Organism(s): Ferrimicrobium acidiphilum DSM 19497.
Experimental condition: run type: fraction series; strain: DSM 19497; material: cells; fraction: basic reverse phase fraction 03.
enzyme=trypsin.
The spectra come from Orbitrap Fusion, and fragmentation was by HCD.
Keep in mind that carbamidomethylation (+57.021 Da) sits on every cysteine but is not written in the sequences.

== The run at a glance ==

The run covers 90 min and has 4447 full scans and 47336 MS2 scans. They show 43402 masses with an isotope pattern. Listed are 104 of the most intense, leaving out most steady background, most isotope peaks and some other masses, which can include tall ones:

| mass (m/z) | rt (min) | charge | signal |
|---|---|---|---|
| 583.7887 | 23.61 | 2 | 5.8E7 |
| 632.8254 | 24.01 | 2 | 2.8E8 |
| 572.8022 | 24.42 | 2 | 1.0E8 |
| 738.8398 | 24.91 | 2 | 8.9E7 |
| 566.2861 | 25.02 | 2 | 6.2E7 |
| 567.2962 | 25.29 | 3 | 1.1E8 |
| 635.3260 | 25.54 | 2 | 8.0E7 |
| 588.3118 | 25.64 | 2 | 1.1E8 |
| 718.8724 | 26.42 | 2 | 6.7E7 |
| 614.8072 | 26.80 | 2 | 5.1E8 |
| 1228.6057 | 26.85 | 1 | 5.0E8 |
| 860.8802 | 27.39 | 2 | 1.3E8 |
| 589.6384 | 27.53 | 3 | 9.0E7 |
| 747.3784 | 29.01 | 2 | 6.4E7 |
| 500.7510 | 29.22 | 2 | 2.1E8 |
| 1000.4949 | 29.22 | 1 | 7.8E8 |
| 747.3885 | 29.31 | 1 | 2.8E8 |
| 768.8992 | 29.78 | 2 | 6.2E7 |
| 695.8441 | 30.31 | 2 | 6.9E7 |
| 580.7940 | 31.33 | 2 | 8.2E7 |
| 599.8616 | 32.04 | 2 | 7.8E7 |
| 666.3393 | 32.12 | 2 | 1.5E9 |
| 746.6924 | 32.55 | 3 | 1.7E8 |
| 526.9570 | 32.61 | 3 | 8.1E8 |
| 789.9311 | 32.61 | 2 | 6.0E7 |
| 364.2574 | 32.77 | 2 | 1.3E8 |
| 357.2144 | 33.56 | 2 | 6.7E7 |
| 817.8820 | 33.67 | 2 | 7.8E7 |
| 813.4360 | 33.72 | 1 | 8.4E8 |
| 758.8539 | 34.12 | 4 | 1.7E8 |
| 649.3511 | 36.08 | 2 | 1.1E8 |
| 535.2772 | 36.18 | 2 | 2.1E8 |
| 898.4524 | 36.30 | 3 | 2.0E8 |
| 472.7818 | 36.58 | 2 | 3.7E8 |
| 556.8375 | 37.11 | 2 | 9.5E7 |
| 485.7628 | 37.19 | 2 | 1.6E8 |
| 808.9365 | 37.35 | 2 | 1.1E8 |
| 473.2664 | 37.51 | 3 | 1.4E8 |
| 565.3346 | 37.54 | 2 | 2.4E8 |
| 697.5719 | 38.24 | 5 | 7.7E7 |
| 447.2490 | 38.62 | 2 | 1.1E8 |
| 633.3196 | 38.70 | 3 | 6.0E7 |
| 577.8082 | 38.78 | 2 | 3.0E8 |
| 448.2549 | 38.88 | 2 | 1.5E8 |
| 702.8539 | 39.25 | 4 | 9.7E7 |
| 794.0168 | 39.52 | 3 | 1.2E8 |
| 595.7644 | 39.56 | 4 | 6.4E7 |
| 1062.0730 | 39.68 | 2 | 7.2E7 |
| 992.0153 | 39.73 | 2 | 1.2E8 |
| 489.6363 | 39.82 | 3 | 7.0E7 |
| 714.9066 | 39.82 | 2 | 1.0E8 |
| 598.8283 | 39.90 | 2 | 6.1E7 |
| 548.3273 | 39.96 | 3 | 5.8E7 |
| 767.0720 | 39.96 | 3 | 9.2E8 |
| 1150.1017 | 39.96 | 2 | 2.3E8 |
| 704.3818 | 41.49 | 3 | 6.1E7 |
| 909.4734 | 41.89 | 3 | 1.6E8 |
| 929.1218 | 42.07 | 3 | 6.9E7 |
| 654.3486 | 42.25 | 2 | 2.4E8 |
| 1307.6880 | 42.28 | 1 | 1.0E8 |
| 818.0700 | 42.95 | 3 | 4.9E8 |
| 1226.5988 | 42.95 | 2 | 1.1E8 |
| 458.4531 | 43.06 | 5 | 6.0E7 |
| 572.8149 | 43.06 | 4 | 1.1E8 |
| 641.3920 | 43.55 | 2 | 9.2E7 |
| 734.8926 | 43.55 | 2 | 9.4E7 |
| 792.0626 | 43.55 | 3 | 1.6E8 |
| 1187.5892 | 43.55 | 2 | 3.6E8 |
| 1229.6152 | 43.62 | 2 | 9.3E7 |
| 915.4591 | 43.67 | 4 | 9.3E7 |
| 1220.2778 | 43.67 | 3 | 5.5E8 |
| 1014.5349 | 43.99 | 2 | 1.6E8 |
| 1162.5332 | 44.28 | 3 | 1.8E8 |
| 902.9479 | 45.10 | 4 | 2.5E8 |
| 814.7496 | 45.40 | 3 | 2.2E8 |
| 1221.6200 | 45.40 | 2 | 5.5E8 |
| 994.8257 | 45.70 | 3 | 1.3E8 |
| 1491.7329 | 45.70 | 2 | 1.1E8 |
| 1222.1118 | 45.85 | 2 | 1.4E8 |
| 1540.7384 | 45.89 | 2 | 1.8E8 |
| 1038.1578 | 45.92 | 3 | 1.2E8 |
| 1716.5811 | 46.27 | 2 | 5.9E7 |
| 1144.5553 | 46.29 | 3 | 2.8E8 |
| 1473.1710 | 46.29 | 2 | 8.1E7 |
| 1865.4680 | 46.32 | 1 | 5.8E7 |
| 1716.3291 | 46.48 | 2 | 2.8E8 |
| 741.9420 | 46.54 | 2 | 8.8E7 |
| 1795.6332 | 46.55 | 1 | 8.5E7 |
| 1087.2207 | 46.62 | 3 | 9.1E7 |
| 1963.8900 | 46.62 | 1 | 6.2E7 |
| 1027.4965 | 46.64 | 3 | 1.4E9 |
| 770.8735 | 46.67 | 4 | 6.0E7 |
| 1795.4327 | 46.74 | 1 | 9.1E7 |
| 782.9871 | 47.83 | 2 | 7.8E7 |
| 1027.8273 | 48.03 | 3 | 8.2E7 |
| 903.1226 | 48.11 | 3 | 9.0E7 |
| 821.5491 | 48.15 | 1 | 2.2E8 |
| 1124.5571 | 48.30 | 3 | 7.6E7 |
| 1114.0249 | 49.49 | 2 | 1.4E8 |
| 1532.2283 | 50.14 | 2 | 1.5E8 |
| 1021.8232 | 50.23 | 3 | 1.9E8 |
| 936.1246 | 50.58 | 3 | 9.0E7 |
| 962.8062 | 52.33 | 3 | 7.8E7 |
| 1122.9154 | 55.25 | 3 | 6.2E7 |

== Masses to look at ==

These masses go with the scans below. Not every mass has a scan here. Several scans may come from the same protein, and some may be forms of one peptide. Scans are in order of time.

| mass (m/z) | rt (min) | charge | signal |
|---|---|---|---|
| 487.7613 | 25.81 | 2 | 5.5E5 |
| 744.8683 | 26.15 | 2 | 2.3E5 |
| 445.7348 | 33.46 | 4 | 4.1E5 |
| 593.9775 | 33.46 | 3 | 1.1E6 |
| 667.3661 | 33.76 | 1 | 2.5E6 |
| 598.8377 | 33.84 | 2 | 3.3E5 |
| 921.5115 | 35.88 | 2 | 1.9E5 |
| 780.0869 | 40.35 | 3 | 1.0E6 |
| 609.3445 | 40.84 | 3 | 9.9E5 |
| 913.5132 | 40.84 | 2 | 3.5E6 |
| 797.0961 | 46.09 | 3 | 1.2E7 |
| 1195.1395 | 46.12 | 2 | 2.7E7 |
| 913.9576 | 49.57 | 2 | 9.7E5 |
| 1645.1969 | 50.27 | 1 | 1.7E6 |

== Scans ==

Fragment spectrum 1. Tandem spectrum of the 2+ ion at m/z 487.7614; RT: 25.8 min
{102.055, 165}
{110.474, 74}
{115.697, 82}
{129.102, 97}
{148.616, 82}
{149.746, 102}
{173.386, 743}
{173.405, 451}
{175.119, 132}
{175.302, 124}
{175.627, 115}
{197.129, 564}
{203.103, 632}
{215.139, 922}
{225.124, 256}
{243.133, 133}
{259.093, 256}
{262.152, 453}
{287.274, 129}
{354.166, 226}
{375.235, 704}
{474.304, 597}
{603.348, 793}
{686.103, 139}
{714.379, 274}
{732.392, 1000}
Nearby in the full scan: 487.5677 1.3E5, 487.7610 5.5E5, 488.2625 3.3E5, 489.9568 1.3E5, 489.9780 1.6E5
Fragment matches:
175.119 → y1 +R
262.152 → y2 +S
375.235 → y3 +I
474.304 → y4 +V
603.348 → y5 +E
732.392 → y6 +E
243.133 → b2 +EI
714.379 → y6-H2O
225.124 → b2-H2O
354.166 → b3-H2O
102.055 → a1
215.139 → a2
259.093 → int. EE
Assignment: EIEEVISR
Confidence: 0.99
From: Long-chain-fatty-acid--CoA ligase (lcfB2, A0A0D8FU49)

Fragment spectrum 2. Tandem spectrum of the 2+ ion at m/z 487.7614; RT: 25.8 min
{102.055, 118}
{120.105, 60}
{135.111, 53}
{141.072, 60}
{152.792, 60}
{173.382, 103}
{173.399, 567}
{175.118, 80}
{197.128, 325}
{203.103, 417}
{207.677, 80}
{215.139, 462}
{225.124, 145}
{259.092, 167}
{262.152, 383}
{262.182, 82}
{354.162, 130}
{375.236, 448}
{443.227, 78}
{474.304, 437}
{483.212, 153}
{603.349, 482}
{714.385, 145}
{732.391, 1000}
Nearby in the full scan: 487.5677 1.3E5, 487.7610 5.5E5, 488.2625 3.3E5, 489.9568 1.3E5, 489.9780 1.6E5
The same precursor as scan 1 and at about the same time. Recurring here: that scan's y1, y2, y3, y4, y5 and y6.
Fragment matches:
175.118 → y1 +R
262.152 → y2 +S
375.236 → y3 +I
474.304 → y4 +V
603.349 → y5 +E
732.391 → y6 +E
714.385 → y6-H2O
225.124 → b2-H2O
354.162 → b3-H2O
483.212 → b4-H2O
102.055 → a1
215.139 → a2
259.092 → int. EE
Assignment: EIEEVISR
Confidence: 0.99
From: Long-chain-fatty-acid--CoA ligase (lcfB2, A0A0D8FU49)

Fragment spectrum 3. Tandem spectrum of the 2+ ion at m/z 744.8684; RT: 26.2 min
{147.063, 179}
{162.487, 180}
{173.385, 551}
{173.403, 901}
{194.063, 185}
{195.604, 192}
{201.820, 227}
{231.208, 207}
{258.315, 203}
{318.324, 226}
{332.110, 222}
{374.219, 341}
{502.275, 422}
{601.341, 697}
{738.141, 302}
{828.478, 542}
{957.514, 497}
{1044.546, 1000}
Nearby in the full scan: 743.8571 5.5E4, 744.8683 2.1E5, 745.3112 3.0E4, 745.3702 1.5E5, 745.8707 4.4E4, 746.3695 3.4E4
Fragment matches:
374.219 → y3 +AQR
502.275 → y4 +Q
601.341 → y5 +V
828.478 → y7 +QV
957.514 → y8 +E
1044.546 → y9 +S
332.110 → b3 +ESD
Assignment: ESDLSEQVVQAQR
Confidence: 0.99
From: Glutamate synthase [NADPH] small chain (gltB2, A0A0D8FW44)

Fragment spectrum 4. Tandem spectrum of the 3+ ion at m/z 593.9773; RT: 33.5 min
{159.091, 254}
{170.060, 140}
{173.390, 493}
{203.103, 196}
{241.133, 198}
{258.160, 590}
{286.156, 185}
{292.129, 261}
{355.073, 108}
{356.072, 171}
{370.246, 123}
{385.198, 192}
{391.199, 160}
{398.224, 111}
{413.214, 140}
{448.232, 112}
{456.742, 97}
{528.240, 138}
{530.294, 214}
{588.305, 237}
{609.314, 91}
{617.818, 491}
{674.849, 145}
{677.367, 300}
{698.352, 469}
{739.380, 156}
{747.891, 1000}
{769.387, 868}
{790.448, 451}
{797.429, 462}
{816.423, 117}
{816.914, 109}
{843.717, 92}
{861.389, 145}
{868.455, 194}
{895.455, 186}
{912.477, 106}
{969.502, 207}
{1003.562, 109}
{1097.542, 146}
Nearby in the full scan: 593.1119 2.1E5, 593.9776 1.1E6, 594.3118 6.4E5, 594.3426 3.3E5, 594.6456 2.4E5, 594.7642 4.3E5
Fragment matches:
413.214 → y3 +HEK
528.240 → y4 +D
698.352 → y6 +GI
769.387 → y7 +A
385.198 → y7(2+)
868.455 → y8 +V
969.502 → y9 +T
617.818 → y11(2+) +HQ
747.891 → y13(2+) +FL
797.429 → y14(2+) +V
286.156 → b2 +WV
912.477 → b7
456.742 → b7(2+)
739.380 → y13-NH3(2+)
895.455 → b7-NH3
448.232 → b7-NH3(2+)
258.160 → a2
588.305 → p-NH3(3+)
159.091 → immonium W
Assignment: WVFLHQTVAGIDHEK
Confidence: 0.99
From: Long-chain-fatty-acid--CoA ligase (lcfB2, A0A0D8FU49)

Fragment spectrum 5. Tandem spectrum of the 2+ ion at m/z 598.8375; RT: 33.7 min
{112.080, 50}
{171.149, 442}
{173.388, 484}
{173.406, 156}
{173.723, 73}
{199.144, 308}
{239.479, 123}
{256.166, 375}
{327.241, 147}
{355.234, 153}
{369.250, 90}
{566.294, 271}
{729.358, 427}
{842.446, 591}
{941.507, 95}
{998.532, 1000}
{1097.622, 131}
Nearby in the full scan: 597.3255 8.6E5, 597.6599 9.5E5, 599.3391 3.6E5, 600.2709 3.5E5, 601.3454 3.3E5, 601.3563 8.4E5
Fragment matches:
566.294 → y6
729.358 → y7 +Y
842.446 → y8 +I
941.507 → y9 +V
998.532 → y10 +G
199.144 → b2 +VV
256.166 → b3 +G
355.234 → b4 +V
171.149 → a2
327.241 → a4
369.250 → int. VGVI
Assignment: VVGVIYGGSFAK
Confidence: 0.90
From: NMT1/THI5 like protein (FEAC_16880, A0A0D8FTJ8)

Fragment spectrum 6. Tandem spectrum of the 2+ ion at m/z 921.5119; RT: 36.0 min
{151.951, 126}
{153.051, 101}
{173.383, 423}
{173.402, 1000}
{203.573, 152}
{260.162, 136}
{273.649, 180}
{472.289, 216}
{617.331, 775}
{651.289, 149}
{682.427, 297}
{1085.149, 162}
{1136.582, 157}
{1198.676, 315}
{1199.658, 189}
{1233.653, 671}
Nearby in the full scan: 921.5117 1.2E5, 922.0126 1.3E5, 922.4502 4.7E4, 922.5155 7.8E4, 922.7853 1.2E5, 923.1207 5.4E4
Fragment matches:
472.289 → y4
682.427 → y6 +PL
1198.676 → y11
Assignment: ALTATSVQAM[Oxidation]VAPLPLSR
Confidence: 0.60
From: Aspartate--tRNA(Asp/Asn) ligase (aspS, A0A0D8FR63), if the peptide is right

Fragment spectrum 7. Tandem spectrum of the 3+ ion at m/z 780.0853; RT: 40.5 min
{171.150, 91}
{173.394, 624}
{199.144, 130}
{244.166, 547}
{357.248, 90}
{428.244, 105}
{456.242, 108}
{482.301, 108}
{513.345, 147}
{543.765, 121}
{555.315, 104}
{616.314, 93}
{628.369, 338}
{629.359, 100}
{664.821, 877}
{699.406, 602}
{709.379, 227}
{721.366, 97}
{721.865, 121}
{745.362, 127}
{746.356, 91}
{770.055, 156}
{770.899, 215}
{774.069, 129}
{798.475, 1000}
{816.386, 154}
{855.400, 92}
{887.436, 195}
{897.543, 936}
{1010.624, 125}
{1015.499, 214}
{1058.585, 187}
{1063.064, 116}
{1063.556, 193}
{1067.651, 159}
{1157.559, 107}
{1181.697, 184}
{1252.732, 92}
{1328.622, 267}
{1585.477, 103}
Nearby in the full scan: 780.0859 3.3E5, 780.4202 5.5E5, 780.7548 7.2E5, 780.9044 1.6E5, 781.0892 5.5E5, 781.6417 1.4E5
Fragment matches:
244.166 → y2 +PK
357.248 → y3 +I
513.345 → y5 +GV
628.369 → y6 +N[Deamidated]
699.406 → y7 +A
798.475 → y8 +V
897.543 → y9 +V
1010.624 → y10 +L
1067.651 → y11 +G
1181.697 → y12 +N
1252.732 → y13 +A
199.144 → b2 +VV
616.314 → b7
745.362 → b8 +E
816.386 → b9 +A
887.436 → b10 +A
1015.499 → b12 +GA
1157.559 → b14 +AA
1328.622 → b16 +NG
171.150 → a2
774.069 → p-H2O(3+)
Assignment: VVGSMAAEAAGAAANGLVVAN[Deamidated]GVIPK
Confidence: 0.99
From: NMT1/THI5 like protein (FEAC_16880, A0A0D8FTJ8)

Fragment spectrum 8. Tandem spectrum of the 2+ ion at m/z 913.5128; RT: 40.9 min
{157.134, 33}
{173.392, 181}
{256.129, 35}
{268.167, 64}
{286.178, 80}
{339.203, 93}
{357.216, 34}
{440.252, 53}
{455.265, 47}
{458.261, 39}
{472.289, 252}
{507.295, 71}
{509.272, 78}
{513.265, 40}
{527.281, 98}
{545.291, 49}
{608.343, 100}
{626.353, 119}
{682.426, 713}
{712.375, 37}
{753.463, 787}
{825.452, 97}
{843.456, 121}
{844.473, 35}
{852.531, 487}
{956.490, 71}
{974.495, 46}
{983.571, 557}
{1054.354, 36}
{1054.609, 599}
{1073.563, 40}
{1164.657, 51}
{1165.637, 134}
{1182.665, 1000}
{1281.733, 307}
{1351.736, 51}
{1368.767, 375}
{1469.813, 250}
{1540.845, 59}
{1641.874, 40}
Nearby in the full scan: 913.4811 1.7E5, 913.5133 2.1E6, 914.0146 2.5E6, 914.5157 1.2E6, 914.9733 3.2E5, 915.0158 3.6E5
Fragment matches:
472.289 → y4
682.426 → y6 +PL
753.463 → y7 +A
852.531 → y8 +V
983.571 → y9 +M
1054.609 → y10 +A
1182.665 → y11 +Q
1281.733 → y12 +V
1368.767 → y13 +S
1469.813 → y14 +T
1540.845 → y15 +A
286.178 → b3 +ALT
357.216 → b4 +A
458.261 → b5 +T
545.291 → b6 +S
843.456 → b9 +VQA
974.495 → b10 +M
1073.563 → b11 +V
455.265 → y4-NH3
1164.657 → y11-H2O
1165.637 → y11-NH3
1351.736 → y13-NH3
268.167 → b3-H2O
339.203 → b4-H2O
440.252 → b5-H2O
527.281 → b6-H2O
626.353 → b7-H2O
825.452 → b9-H2O
956.490 → b10-H2O
157.134 → a2
Assignment: ALTATSVQAMVAPLPLSR
Confidence: 0.99
From: Aspartate--tRNA(Asp/Asn) ligase (aspS, A0A0D8FR63)

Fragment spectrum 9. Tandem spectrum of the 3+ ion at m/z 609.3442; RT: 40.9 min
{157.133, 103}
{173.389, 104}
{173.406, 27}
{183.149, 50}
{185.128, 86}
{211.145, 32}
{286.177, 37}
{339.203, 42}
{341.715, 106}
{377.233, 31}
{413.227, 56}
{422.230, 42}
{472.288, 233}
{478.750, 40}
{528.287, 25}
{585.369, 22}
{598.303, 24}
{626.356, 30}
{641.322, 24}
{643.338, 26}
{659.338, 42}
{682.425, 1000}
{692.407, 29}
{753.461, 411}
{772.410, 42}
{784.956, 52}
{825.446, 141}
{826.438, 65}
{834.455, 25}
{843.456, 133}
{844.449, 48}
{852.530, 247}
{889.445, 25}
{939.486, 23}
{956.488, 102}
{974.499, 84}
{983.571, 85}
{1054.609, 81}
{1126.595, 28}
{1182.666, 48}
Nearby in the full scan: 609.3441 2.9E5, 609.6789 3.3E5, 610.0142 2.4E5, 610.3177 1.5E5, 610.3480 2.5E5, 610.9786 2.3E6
The same neutral mass as scan 8, at another charge and at about the same time. Recurring here: scan 8's b10, y4, y6, y7, y8, y9, y10 and y11.
Fragment matches:
472.288 → y4
585.369 → y5 +L
682.425 → y6 +P
341.715 → y6(2+)
753.461 → y7 +A
377.233 → y7(2+)
852.530 → y8 +V
983.571 → y9 +M
1054.609 → y10 +A
1182.666 → y11 +Q
185.128 → b2 +AL
286.177 → b3 +T
772.410 → b8
843.456 → b9 +A
974.499 → b10 +M
339.203 → b4-H2O
626.356 → b7-H2O
825.446 → b9-H2O
826.438 → b9-NH3
956.488 → b10-H2O
1126.595 → b12-H2O
157.133 → a2
183.149 → int. PL-CO
211.145 → int. PL
Assignment: ALTATSVQAMVAPLPLSR
Confidence: 0.99
From: Aspartate--tRNA(Asp/Asn) ligase (aspS, A0A0D8FR63)

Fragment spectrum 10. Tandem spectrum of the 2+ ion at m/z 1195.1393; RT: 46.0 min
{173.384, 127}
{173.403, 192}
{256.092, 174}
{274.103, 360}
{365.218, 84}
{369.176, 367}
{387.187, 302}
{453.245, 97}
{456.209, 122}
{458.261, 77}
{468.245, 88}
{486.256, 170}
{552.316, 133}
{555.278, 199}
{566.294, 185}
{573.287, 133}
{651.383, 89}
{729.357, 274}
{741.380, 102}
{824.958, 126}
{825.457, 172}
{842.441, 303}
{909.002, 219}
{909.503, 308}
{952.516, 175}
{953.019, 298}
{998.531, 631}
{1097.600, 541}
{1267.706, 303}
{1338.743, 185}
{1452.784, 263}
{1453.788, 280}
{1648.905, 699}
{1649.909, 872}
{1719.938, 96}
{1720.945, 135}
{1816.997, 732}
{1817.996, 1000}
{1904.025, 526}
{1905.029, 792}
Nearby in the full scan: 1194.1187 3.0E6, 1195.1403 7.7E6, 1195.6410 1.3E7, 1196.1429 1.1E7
Relative to scan 5, this peptide measures about 1192.60 Da heavier. Recurring here: that scan's y6, y7, y8 and y10.
Fragment matches:
365.218 → y3 +FAK
566.294 → y6 +GGS
729.357 → y7 +Y
842.441 → y8 +I
998.531 → y10 +GV
1097.600 → y11 +V
1267.706 → y13 +AV
1338.743 → y14 +A
1452.784 → y15 +N
1648.905 → y17 +PV
824.958 → y17(2+)
1719.938 → y18 +A
1816.997 → y19 +P
909.002 → y19(2+)
1904.025 → y20 +S
952.516 → y20(2+)
274.103 → b3 +DGT
387.187 → b4 +L
486.256 → b5 +V
573.287 → b6 +S
741.380 → b8 +PA
256.092 → b3-H2O
369.176 → b4-H2O
468.245 → b5-H2O
555.278 → b6-H2O
458.261 → a5
453.245 → int. PVNAA
552.316 → int. PVNAAV
825.457 → y17(2+) isotope
909.503 → y19(2+) isotope
953.019 → y20(2+) isotope
1453.788 → y15 isotope
1649.909 → y17 isotope
1720.945 → y18 isotope
1817.996 → y19 isotope
1905.029 → y20 isotope
Assignment: DGTLVSPAPVNAAVVGVIYGGSFAK
Confidence: 0.99
From: NMT1/THI5 like protein (FEAC_16880, A0A0D8FTJ8)

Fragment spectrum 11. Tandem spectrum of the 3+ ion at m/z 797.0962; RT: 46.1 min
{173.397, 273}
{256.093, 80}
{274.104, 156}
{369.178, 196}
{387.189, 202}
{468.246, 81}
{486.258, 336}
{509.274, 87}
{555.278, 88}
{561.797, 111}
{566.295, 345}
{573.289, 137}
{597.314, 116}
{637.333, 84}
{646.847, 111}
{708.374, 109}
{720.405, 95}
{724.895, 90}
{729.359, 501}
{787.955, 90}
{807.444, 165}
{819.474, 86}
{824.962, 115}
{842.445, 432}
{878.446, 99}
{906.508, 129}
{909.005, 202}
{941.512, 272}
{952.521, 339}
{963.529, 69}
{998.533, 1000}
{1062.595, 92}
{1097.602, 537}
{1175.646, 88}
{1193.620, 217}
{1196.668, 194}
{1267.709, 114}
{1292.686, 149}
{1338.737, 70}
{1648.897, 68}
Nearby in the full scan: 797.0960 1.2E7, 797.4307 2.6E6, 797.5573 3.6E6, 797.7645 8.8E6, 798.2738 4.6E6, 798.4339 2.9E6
The same neutral mass as scan 10, in a different charge state and at about the same time. Recurring here: that scan's y10, y11, y13, y14, y17, y17(2+), y19(2+) and y20(2+).
Fragment matches:
509.274 → y5
566.295 → y6 +G
729.359 → y7 +Y
842.445 → y8 +I
941.512 → y9 +V
998.533 → y10 +G
1097.602 → y11 +V
1196.668 → y12 +V
1267.709 → y13 +A
1338.737 → y14 +A
1648.897 → y17 +PVN
824.962 → y17(2+)
909.005 → y19(2+) +PA
952.521 → y20(2+) +S
274.104 → b3 +DGT
387.189 → b4 +L
486.258 → b5 +V
573.289 → b6 +S
1193.620 → b13
1292.686 → b14 +V
256.093 → b3-H2O
369.178 → b4-H2O
468.246 → b5-H2O
555.278 → b6-H2O
Assignment: DGTLVSPAPVNAAVVGVIYGGSFAK
Confidence: 0.99
From: NMT1/THI5 like protein (FEAC_16880, A0A0D8FTJ8)

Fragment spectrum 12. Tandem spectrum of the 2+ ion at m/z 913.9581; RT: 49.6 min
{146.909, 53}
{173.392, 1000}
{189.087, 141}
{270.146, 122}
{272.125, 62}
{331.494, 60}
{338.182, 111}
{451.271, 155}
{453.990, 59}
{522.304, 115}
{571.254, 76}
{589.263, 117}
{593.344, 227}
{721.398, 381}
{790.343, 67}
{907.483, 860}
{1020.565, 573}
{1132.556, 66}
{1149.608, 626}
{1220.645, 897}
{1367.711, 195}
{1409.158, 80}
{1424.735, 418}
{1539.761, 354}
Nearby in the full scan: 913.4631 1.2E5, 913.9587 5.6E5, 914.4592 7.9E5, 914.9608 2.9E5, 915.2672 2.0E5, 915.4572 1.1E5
Fragment matches:
338.182 → y2 +YR
451.271 → y3 +L
522.304 → y4 +A
593.344 → y5 +A
721.398 → y6 +Q
907.483 → y7 +W
1020.565 → y8 +L
1149.608 → y9 +E
1220.645 → y10 +A
1367.711 → y11 +F
1424.735 → y12 +G
1539.761 → y13 +D
189.087 → b2 +TS
270.146 → b3-H2O
589.263 → b6-H2O
272.125 → int. VDG
Assignment: TSVDGFAELWQAALYR
Confidence: 0.99
From: Malonate decarboxylase acyl carrier protein (mdcC, A0A0D8FTR2)

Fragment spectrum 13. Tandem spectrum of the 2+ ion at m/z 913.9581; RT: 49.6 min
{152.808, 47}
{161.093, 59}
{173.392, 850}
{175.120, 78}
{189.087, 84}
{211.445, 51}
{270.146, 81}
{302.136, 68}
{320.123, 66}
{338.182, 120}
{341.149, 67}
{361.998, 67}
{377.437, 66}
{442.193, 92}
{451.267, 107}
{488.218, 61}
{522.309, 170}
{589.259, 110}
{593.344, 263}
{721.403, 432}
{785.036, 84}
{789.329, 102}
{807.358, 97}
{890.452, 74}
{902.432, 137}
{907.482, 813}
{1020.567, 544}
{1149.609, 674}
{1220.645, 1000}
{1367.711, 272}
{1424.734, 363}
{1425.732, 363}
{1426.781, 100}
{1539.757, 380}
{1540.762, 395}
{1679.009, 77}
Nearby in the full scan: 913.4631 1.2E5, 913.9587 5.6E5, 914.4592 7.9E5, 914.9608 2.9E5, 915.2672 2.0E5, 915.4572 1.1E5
Same precursor as scan 12 and at about the same time. The peaks in common include scan 12's y6, y7, y8, y9, y10, y11, y12 and y13.
Fragment matches:
175.120 → y1 +R
338.182 → y2 +Y
451.267 → y3 +L
522.309 → y4 +A
593.344 → y5 +A
721.403 → y6 +Q
907.482 → y7 +W
1020.567 → y8 +L
1149.609 → y9 +E
1220.645 → y10 +A
1367.711 → y11 +F
1424.734 → y12 +G
1539.757 → y13 +D
189.087 → b2 +TS
807.358 → b8
890.452 → y7-NH3
270.146 → b3-H2O
442.193 → b5-H2O
589.259 → b6-H2O
902.432 → b9-H2O
161.093 → a2
302.136 → int. SVD
320.123 → int. DGF
1425.732 → y12 isotope
1540.762 → y13 isotope
Assignment: TSVDGFAELWQAALYR
Confidence: 0.99
From: Malonate decarboxylase acyl carrier protein (mdcC, A0A0D8FTR2)

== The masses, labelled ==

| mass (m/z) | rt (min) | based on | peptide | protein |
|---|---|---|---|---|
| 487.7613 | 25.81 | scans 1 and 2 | EIEEVISR | lcfB2 |
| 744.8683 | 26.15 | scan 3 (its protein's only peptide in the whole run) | ESDLSEQVVQAQR | gltB2 (rests on one peptide) |
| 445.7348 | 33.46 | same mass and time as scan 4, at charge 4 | WVFLHQTVAGIDHEK | lcfB2 |
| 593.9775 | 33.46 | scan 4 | WVFLHQTVAGIDHEK | lcfB2 |
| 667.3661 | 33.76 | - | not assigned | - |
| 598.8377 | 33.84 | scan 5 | VVGVIYGGSFAK | NMT1/THI5 like protein (A0A0D8FTJ8) |
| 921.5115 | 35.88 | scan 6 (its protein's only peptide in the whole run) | ALTATSVQAM[Oxidation]VAPLPLSR (uncertain) | aspS, if the peptide is right (rests on one peptide) |
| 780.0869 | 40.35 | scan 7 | VVGSMAAEAAGAAANGLVVAN[Deamidated]GVIPK | NMT1/THI5 like protein (A0A0D8FTJ8) |
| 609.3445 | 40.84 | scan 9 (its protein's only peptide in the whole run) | ALTATSVQAMVAPLPLSR | aspS (rests on one peptide) |
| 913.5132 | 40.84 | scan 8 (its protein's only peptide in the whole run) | ALTATSVQAMVAPLPLSR | aspS (rests on one peptide) |
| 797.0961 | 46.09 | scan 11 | DGTLVSPAPVNAAVVGVIYGGSFAK | NMT1/THI5 like protein (A0A0D8FTJ8) |
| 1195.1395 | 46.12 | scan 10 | DGTLVSPAPVNAAVVGVIYGGSFAK | NMT1/THI5 like protein (A0A0D8FTJ8) |
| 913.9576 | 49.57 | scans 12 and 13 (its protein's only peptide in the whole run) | TSVDGFAELWQAALYR | mdcC (rests on one peptide) |
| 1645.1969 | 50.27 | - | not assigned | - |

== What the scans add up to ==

- Scans 1, 2 and 4: 2 peptides of Long-chain-fatty-acid--CoA ligase (lcfB2, A0A0D8FU49). These scans cover residues 121-135 and 475-482 of its 578 residues.
- Scans 5, 7, 10 and 11: 3 peptides of NMT1/THI5 like protein (FEAC_16880, A0A0D8FTJ8). These scans cover residues 115-140 and 219-243 of its 341 residues.